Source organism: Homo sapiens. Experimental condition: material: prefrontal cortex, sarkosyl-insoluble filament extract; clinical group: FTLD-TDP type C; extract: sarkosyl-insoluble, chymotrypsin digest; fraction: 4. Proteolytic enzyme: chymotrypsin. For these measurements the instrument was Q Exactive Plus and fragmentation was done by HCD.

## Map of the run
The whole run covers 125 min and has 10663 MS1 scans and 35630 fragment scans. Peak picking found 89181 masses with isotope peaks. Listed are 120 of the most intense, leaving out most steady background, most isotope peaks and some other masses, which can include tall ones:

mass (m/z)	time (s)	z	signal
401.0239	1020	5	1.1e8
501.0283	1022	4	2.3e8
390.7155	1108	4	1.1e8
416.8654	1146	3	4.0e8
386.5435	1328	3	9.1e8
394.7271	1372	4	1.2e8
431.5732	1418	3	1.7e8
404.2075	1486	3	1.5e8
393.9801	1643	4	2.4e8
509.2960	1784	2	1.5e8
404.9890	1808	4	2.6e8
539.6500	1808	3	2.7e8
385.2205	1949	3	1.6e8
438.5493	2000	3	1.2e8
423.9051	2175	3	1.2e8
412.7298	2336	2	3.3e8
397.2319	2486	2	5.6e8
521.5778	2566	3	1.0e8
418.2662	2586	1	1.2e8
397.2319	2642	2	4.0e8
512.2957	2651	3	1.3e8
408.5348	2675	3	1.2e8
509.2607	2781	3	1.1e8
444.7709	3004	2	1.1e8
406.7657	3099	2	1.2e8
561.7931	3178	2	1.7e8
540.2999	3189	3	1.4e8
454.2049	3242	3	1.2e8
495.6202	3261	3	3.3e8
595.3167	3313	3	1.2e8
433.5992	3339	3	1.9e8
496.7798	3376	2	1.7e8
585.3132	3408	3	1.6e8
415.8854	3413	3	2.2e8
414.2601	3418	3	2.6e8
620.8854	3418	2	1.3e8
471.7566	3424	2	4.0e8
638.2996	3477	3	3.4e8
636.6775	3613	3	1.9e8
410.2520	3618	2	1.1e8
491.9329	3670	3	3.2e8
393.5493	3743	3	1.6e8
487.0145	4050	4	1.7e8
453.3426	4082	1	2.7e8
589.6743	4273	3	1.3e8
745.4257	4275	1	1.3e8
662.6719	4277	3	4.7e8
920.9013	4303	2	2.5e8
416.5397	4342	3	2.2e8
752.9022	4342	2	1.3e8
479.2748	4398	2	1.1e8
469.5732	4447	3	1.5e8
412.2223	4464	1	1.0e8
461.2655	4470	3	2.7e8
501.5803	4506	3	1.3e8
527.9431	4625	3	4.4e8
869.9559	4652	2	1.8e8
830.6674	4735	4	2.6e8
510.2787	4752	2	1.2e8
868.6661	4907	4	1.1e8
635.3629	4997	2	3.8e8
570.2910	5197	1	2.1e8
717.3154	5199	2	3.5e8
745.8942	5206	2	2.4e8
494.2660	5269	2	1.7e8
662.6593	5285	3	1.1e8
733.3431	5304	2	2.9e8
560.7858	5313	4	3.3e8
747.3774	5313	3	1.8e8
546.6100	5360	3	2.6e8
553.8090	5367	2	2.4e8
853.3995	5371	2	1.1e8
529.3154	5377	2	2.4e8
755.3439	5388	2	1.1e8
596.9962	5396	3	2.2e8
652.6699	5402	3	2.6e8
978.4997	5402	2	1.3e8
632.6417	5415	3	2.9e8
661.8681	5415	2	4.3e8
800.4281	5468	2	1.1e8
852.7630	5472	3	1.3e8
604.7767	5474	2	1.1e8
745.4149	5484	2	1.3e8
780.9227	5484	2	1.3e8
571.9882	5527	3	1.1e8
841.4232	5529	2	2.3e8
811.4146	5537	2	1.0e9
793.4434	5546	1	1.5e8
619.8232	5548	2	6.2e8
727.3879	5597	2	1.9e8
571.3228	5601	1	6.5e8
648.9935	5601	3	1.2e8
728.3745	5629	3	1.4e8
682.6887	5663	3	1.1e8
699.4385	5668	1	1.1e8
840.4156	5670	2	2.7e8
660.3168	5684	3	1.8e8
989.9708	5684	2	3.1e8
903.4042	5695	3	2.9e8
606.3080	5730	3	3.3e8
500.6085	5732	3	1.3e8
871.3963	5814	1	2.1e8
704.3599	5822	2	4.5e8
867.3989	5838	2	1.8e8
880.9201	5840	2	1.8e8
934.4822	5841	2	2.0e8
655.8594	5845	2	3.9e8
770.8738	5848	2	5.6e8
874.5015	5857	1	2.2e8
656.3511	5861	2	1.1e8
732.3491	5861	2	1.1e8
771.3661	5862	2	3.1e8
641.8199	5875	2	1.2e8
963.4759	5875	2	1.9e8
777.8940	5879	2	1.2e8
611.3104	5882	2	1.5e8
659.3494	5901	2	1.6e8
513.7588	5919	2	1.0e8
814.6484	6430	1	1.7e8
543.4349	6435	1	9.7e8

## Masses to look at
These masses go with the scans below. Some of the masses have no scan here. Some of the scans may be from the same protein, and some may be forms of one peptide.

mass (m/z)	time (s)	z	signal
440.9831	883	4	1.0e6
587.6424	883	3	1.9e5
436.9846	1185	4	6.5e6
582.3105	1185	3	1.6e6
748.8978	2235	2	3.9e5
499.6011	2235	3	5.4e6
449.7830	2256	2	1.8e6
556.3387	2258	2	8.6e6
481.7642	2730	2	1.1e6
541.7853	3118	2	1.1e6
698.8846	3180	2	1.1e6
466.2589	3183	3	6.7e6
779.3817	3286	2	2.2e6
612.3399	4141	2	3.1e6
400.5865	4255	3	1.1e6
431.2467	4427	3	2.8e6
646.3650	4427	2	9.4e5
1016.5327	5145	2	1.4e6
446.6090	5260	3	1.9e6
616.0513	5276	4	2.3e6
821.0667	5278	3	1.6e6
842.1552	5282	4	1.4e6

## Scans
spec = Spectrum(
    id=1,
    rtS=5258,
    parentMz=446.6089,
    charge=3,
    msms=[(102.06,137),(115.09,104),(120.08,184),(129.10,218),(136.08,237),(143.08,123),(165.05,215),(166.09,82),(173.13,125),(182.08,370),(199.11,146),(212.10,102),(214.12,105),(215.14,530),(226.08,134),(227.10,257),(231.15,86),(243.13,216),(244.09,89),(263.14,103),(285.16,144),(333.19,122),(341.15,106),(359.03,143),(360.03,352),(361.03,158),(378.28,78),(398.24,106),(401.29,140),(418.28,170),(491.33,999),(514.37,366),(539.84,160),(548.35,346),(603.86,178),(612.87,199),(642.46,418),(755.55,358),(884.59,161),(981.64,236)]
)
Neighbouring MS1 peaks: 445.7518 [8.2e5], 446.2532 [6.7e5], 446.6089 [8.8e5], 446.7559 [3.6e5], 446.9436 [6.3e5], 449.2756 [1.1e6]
Assignment: LENPEIKIRIL - 99%
Ions assigned: 102.06 = imm(E) | 199.11 = PE-CO internal | 212.10 = NP internal | 215.14 = a2 | 226.08 = EN-H2O internal | 227.10 = PE internal | 243.13 = b2 | 244.09 = EN internal | 341.15 = ENP internal | 378.28 = y6++ | 401.29 = y3 | 491.33 = y8++ | 514.37 = y4 | 539.84 = y9-NH3++ | 548.35 = y9++ | 603.86 = b10++ | 612.87 = y10++ | 642.46 = y5 | 755.55 = y6 | 884.59 = y7 | 981.64 = y8

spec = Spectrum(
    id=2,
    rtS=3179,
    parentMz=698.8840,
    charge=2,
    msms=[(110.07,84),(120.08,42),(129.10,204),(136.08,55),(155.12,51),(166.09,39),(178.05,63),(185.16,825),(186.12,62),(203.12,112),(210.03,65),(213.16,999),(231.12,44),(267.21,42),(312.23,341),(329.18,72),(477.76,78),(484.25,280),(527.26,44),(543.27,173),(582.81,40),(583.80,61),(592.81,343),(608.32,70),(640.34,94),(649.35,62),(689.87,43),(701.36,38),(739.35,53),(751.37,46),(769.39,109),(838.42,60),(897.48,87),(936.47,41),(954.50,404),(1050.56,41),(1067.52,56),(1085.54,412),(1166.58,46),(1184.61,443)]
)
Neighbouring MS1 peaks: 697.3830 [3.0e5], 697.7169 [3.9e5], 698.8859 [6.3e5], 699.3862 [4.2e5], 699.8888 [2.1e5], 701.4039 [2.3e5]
Assignment: VIVMGKEGVHGGTL - 99%
Ions assigned: 110.07 = imm(H) | 185.16 = a2 | 186.12 = GK internal | 203.12 = VM-CO internal | 213.16 = b2 | 231.12 = VM internal | 312.23 = b3 | 329.18 = y4-H2O | 477.76 = y10++ | 484.25 = y5 | 543.27 = y11++ | 582.81 = b12++ | 583.80 = y12-H2O++ | 592.81 = y12++ | 640.34 = y7 | 649.35 = y13++ | 751.37 = y8-H2O | 769.39 = y8 | 897.48 = y9 | 954.50 = y10 | 1085.54 = y11 | 1184.61 = y12

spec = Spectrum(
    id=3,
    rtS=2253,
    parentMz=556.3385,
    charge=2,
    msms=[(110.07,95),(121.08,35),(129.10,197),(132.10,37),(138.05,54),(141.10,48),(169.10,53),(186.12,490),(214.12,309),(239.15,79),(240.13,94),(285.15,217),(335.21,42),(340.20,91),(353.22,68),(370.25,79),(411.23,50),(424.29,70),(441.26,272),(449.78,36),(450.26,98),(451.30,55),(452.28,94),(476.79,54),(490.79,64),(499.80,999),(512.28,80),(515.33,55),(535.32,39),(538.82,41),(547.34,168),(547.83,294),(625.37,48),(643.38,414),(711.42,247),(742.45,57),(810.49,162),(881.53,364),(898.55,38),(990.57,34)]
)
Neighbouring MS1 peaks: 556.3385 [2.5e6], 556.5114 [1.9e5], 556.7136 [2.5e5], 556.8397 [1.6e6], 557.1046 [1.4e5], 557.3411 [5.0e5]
Assignment: NVAVGRAGRVL - 99%
Ions assigned: 132.10 = y1 | 186.12 = a2 | 214.12 = b2 | 285.15 = b3 | 370.25 = y3-NH3 | 441.26 = b9++ | 449.78 = y9++ | 490.79 = b10++ | 515.33 = y5 | 547.34 = prec-H2O++ | 547.83 = prec-NH3++ | 711.42 = y7-NH3 | 810.49 = y8-NH3 | 881.53 = y9-NH3 | 898.55 = y9

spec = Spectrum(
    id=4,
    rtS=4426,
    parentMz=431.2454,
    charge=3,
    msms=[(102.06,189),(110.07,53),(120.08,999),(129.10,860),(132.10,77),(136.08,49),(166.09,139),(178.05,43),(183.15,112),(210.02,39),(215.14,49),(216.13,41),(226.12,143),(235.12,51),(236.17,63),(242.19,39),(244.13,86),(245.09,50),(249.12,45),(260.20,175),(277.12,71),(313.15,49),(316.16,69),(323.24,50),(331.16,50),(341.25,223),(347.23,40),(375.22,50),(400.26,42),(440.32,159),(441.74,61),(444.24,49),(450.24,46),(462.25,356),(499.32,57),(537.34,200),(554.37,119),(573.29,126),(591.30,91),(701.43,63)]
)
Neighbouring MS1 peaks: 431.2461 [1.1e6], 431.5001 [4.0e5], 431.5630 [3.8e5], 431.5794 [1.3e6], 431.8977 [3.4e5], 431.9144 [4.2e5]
Assignment: KLVVNFESDKL - 99%
Ions assigned: 102.06 = imm(E) | 120.08 = imm(F) | 132.10 = y1 | 216.13 = DK-CO internal | 242.19 = b2 | 244.13 = DK internal | 249.12 = FE-CO internal | 260.20 = y2 | 277.12 = FE internal | 313.15 = SDK-H2O internal | 323.24 = b3-H2O | 331.16 = SDK internal | 341.25 = b3 | 375.22 = y3 | 440.32 = b4 | 444.24 = y4-H2O | 462.25 = y4 | 537.34 = b5-NH3 | 554.37 = b5 | 573.29 = y5-H2O | 591.30 = y5 | 701.43 = b6

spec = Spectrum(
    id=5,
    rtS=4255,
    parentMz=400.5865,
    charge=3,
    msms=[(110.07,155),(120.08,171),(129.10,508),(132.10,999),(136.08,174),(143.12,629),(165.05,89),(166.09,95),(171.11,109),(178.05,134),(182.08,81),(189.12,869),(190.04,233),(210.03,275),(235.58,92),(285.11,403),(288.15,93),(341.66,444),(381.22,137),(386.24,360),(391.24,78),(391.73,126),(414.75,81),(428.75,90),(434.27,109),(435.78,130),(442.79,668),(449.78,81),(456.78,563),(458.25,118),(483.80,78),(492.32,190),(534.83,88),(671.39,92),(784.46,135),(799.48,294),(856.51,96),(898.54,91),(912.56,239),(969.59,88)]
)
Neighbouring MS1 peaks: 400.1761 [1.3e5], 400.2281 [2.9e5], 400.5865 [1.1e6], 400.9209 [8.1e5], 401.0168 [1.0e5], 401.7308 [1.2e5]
Assignment: KSINRSLIVGL - 90%
Ions assigned: 132.10 = y1 | 171.11 = y2-H2O | 189.12 = y2 | 391.24 = b7-H2O++ | 391.73 = b7-NH3++ | 456.78 = b8++ | 483.80 = y9-H2O++ | 534.83 = b10++ | 799.48 = b7 | 912.56 = b8

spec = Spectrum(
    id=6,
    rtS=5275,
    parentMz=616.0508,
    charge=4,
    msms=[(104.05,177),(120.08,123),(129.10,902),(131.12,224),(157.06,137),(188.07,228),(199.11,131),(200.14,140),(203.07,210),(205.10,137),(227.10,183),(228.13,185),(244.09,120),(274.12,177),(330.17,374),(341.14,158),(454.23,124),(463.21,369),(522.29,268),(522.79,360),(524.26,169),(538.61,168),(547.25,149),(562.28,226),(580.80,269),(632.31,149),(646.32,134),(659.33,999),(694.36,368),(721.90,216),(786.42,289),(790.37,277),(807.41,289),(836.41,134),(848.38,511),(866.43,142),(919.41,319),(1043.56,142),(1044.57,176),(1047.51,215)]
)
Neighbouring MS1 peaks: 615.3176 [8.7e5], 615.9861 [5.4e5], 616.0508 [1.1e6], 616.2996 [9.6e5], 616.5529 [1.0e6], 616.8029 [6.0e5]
Assignment: SDVKMATDPENIIKEMPVC[+57.0215]RQ - 99%
Ions assigned: 104.05 = imm(M) | 199.11 = PE-CO internal | 200.14 = NI-CO internal | 203.07 = b2 | 227.10 = PE internal | 228.13 = NI internal | 244.09 = EN internal | 330.17 = y5++ | 341.14 = PEN internal | 454.23 = PENI internal | 463.21 = y3 | 524.26 = y8++ | 538.61 = y13+++ | 562.28 = y4 | 580.80 = y9++ | 632.31 = b6 | 659.33 = y5 | 694.36 = y11++ | 790.37 = y6 | 807.41 = y13++ | 836.41 = b15++ | 848.38 = b8 | 919.41 = y7 | 1047.51 = y8

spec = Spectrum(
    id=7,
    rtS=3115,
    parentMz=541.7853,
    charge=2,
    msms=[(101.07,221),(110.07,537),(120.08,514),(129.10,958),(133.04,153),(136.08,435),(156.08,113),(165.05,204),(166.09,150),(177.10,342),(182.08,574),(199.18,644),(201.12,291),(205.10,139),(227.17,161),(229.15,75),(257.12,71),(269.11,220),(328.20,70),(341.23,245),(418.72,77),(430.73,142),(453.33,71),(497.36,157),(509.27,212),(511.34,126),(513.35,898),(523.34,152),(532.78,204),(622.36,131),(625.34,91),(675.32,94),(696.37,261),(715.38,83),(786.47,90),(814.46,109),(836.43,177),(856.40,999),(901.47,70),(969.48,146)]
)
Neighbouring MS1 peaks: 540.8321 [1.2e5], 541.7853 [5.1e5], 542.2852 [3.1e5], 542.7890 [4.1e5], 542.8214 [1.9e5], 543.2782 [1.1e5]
Assignment: LLC[+57.0215]ARTVSY - 99%
Ions assigned: 133.04 = imm(C(cam)) | 136.08 = imm(Y) | 182.08 = y1 | 199.18 = a2 | 227.17 = b2 | 269.11 = y2 | 532.78 = prec-H2O++ | 696.37 = y6 | 715.38 = b6 | 786.47 = a7 | 814.46 = b7 | 856.40 = y7 | 969.48 = y8

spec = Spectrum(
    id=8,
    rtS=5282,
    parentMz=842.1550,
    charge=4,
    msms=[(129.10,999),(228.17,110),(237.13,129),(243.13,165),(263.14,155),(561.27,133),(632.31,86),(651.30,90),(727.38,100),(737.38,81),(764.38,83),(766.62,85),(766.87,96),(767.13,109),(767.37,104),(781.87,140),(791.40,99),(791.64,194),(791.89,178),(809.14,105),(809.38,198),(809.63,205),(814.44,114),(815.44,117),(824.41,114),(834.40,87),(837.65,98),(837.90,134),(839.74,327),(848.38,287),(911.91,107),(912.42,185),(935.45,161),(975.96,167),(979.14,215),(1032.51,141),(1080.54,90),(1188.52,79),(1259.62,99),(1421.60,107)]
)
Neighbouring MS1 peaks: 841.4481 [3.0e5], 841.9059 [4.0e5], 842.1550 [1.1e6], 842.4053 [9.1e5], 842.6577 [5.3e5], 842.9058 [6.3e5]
Assignment: SDVKMATDPENIIKEMPVC[+57.0215]RQTGNTC[+57.0215]KEL isolated at M+1 - 90%
Ions assigned: 243.13 = y2-H2O | 561.27 = b5 | 632.31 = b6 | 651.30 = b12++ | 764.38 = y19+++ | 766.62 = y26++++ | 766.87 = y26++++ 13C | 767.13 = y26++++ 13C2 | 767.37 = y26++++ 13C3 | 781.87 = y13++ | 837.65 = prec-NH3++++ | 837.90 = prec-NH3++++ 13C | 839.74 = y21+++ | 848.38 = b8 | 911.91 = y15++ | 912.42 = y15++ 13C | 935.45 = y24+++ | 975.96 = y16++ | 979.14 = y25+++ | 1032.51 = y17++ | 1080.54 = y18-NH3++ | 1188.52 = b11

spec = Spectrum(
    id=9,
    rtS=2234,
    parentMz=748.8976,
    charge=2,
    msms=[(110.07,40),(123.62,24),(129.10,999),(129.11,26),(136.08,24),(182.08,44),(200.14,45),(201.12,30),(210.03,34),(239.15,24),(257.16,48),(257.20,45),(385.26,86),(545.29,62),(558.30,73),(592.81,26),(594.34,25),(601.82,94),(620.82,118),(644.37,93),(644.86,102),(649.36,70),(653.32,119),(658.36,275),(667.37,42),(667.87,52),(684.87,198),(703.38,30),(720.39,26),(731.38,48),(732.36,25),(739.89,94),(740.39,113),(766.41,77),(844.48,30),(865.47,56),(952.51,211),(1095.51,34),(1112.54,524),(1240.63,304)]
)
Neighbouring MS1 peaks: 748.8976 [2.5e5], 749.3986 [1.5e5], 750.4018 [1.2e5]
Assignment: GAKKC[+57.0215]SVIRDSLY - 99%
Ions assigned: 129.11 = imm(R) | 136.08 = imm(Y) | 182.08 = y1 | 200.14 = AK internal | 201.12 = SL internal | 239.15 = b3-H2O | 257.16 = b3 | 257.20 = KK internal | 385.26 = b4 | 545.29 = b5 | 558.30 = b10++ | 592.81 = b11-H2O++ | 601.82 = b11++ | 620.82 = y10++ | 649.36 = b12-H2O++ | 653.32 = y5 | 658.36 = b12++ | 684.87 = y11++ | 720.39 = y12++ | 739.89 = prec-H2O++ | 740.39 = prec-NH3++ | 766.41 = y6 | 844.48 = b8 | 865.47 = y7 | 952.51 = y8 | 1095.51 = y9-NH3 | 1112.54 = y9 | 1240.63 = y10

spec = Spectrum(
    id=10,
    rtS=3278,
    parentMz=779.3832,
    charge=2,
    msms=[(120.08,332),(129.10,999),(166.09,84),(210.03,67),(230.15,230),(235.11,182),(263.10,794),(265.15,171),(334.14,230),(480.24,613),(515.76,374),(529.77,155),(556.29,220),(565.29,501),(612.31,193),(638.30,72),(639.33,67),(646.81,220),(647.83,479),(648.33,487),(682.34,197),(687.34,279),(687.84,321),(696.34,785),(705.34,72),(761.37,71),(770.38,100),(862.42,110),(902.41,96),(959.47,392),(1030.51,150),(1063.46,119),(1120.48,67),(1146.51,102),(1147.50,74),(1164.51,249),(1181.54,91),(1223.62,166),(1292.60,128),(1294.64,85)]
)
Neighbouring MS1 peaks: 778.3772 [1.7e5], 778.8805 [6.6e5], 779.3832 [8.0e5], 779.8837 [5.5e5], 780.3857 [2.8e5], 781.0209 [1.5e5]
Assignment: FDAPTC[+57.0215]RGGTTKVF isolated at M+1 - 99%
Ions assigned: 120.08 = imm(F) | 166.09 = y1 | 230.15 = TK internal | 235.11 = a2 | 263.10 = b2 | 265.15 = y2 | 334.14 = b3 | 612.31 = y11++ | 639.33 = y12-NH3++ | 646.81 = b12++ | 647.83 = y12++ | 648.33 = y12++ 13C | 687.34 = b13-H2O++ | 687.84 = b13-H2O++ 13C | 696.34 = b13++ | 705.34 = y13++ | 1063.46 = b10 | 1164.51 = b11 | 1223.62 = y11 | 1292.60 = b12

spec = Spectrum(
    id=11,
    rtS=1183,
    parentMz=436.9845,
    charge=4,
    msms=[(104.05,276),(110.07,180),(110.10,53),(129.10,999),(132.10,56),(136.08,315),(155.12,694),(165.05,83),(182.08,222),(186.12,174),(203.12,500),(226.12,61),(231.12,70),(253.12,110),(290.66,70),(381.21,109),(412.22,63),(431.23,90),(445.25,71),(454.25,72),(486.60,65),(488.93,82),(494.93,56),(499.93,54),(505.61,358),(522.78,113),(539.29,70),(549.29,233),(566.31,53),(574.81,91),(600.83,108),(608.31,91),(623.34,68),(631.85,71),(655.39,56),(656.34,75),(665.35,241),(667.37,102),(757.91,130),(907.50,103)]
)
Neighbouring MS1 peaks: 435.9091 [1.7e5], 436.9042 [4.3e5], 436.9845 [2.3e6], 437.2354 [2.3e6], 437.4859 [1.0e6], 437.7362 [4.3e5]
Assignment: VMGKEGVHGGGLNKKAY - 99%
Ions assigned: 104.05 = imm(M) | 110.07 = imm(H) | 136.08 = imm(Y) | 182.08 = y1 | 186.12 = GK internal | 203.12 = a2 | 231.12 = b2 | 253.12 = y2 | 381.21 = y3 | 412.22 = y16++++ | 454.25 = y9++ | 486.60 = y14+++ | 505.61 = y15+++ | 522.78 = y10++ | 549.29 = y16+++ | 600.83 = y12++ | 623.34 = y5 | 656.34 = y13-H2O++ | 665.35 = y13++ | 757.91 = y15++ | 907.50 = y9

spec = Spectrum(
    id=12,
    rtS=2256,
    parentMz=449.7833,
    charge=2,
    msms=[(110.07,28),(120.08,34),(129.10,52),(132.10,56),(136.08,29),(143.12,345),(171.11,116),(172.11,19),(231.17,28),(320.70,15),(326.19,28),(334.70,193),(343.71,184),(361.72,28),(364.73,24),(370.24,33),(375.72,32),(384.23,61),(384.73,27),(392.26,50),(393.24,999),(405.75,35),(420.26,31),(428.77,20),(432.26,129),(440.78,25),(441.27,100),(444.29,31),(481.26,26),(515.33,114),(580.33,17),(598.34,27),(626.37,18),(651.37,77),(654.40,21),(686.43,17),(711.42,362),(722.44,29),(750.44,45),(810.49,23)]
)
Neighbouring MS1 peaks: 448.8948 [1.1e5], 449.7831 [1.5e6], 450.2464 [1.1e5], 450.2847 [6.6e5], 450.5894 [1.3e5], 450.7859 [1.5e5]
Relative to scan 3, the neutral mass is about 213.11 Da lighter. Recurring here: that scan's y1 and y5. Shifted by that mass, divided by the ion's charge: that scan's b9++ to 334.70 (b7++ here).
Assignment: AVGRAGRVL - 99%
Ions assigned: 132.10 = y1 | 143.12 = a2 | 171.11 = b2 | 231.17 = y2 | 326.19 = b7-NH3++ | 334.70 = b7++ | 364.73 = y7++ | 375.72 = b8-NH3++ | 384.23 = b4 | 405.75 = y8-NH3++ | 440.78 = prec-H2O++ | 441.27 = prec-NH3++ | 444.29 = y4 | 515.33 = y5 | 651.37 = b7-NH3 | 654.40 = y6-NH3 | 711.42 = y7-NH3 | 750.44 = b8-NH3 | 810.49 = y8-NH3

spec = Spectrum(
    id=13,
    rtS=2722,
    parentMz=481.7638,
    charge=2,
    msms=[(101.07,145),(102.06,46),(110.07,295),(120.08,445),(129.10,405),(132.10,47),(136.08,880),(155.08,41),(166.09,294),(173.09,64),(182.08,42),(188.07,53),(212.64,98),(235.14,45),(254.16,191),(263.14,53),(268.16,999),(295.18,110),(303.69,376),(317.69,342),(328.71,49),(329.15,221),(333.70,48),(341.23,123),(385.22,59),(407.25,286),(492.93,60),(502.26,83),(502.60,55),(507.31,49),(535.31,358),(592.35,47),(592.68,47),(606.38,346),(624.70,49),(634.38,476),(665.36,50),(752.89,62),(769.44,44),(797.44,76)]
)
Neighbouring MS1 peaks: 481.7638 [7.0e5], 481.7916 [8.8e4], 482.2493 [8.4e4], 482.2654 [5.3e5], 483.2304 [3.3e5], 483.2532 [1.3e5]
Assignment: RLHQVYF - 65%; alternatively HRIQVYF - 35%
More than one sequence is compatible with the scan.
Ions assigned (top candidate): 101.07 = imm(Q) | 110.07 = imm(H) | 120.08 = imm(F) | 136.08 = imm(Y) | 166.09 = y1 | 235.14 = VY-CO internal | 263.14 = VY internal | 268.16 = b4++ | 317.69 = b5++ | 329.15 = y2 | 407.25 = b3 | 507.31 = a4 | 535.31 = b4 | 606.38 = a5 | 634.38 = b5 | 797.44 = b6

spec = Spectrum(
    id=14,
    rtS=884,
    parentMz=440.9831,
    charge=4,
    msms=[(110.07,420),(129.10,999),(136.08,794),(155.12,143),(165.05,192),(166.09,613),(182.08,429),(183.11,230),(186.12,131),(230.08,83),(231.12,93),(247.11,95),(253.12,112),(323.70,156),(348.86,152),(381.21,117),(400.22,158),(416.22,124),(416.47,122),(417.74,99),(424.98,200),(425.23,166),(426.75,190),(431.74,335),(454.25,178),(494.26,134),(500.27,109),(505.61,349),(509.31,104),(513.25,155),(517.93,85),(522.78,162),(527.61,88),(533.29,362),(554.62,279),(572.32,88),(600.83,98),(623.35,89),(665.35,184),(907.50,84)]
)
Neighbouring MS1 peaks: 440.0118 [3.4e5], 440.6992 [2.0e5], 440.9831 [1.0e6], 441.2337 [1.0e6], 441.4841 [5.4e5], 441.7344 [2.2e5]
Compared with scan 11, this peptide measures about 15.99 Da heavier. Recurring here: scan 11's y3, y5, y9, y9++, y10++, y12++, y13++ and y15+++. Shifted by that mass, divided by the ion's charge: that scan's b2 to 247.11, y16+++ to 554.62, y16++++ to 416.22.
Assignment: VM[+15.9949]GKEGVHGGGLNKKAY - 99%
Ions assigned: 110.07 = imm(H) | 136.08 = imm(Y) | 182.08 = y1 | 183.11 = b2-CH4SO | 186.12 = GK internal | 247.11 = b2 | 253.12 = y2 | 348.86 = y10+++ | 381.21 = y3 | 416.22 = y16++++ | 416.47 = y16++++ 13C | 424.98 = prec-CH4SO++++ | 425.23 = prec-CH4SO++++ 13C | 454.25 = y9++ | 505.61 = y15+++ | 509.31 = y4 | 513.25 = b11++ | 522.78 = y10++ | 554.62 = y16+++ | 572.32 = y11++ | 600.83 = y12++ | 623.35 = y5 | 665.35 = y13++ | 907.50 = y9

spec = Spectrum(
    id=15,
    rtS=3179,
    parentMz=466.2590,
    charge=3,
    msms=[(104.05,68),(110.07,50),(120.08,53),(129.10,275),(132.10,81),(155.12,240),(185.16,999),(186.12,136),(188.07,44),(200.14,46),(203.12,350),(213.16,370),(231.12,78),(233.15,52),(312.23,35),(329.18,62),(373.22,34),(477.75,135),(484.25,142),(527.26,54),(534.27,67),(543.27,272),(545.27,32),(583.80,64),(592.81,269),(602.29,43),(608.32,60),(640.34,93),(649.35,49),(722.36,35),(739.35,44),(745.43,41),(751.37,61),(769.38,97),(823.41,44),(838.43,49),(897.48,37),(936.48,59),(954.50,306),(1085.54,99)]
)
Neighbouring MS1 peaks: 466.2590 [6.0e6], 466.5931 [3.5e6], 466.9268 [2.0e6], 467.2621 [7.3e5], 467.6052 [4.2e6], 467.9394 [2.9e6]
The same neutral mass as scan 2, at another charge and at about the same time. Recurring here: scan 2's y8, y9, y10, y10++, y11, y11++, y12++ and y13++.
Assignment: VIVMGKEGVHGGTL - 99%
Ions assigned: 104.05 = imm(M) | 110.07 = imm(H) | 132.10 = y1 | 185.16 = a2 | 186.12 = GK internal | 203.12 = VM-CO internal | 213.16 = b2 | 231.12 = VM internal | 233.15 = y2 | 312.23 = b3 | 329.18 = y4-H2O | 477.75 = y10++ | 484.25 = y5 | 534.27 = y11-H2O++ | 543.27 = y11++ | 583.80 = y12-H2O++ | 592.81 = y12++ | 640.34 = y7 | 649.35 = y13++ | 751.37 = y8-H2O | 769.38 = y8 | 897.48 = y9 | 954.50 = y10 | 1085.54 = y11

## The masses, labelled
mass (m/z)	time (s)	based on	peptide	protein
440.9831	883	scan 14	VM[+15.9949]GKEGVHGGGLNKKAY	PFN2
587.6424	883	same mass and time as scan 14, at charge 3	VM[+15.9949]GKEGVHGGGLNKKAY	PFN2
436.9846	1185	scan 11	VMGKEGVHGGGLNKKAY	PFN2
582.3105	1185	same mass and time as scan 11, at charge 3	VMGKEGVHGGGLNKKAY	PFN2
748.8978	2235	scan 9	GAKKC[+57.0215]SVIRDSLY	PFN2
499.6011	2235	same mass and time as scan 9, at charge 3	GAKKC[+57.0215]SVIRDSLY	PFN2
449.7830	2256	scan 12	AVGRAGRVL	PFN2
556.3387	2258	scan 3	NVAVGRAGRVL	PFN2
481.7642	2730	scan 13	RLHQVYF (uncertain)	SYP, if the peptide is right
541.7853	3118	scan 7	LLC[+57.0215]ARTVSY	TGM2
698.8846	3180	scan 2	VIVMGKEGVHGGTL	a variant or close relative of PFN2
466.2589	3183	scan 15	VIVMGKEGVHGGTL	a variant or close relative of PFN2
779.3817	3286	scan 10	FDAPTC[+57.0215]RGGTTKVF isolated at M+1	SYP
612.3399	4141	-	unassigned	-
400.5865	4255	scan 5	KSINRSLIVGL	TGM2
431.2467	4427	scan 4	KLVVNFESDKL	TGM2
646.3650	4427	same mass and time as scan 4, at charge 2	KLVVNFESDKL	TGM2
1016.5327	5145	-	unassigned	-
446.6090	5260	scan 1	LENPEIKIRIL	TGM2
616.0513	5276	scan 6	SDVKMATDPENIIKEMPVC[+57.0215]RQ	SYP
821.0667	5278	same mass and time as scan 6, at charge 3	SDVKMATDPENIIKEMPVC[+57.0215]RQ	SYP
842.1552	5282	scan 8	SDVKMATDPENIIKEMPVC[+57.0215]RQTGNTC[+57.0215]KEL isolated at M+1	SYP

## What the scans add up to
- Scans 1, 4, 5 and 7: 4 peptides of Protein-glutamine gamma-glutamyltransferase 2 (TGM2, P21980). These scans cover residues 414-424, 508-516, 584-594 and 663-673 of its 687 residues.
- Scans 2, 3, 9, 11, 12, 14 and 15: 5 peptides of Profilin-2 (PFN2, P35080) or of its close relatives.
- Scans 6, 8 and 10: 3 peptides of Synaptophysin (SYP, P08247). These scans cover residues 82-95 and 165-193 of its 313 residues. Scan 13 may belong here too.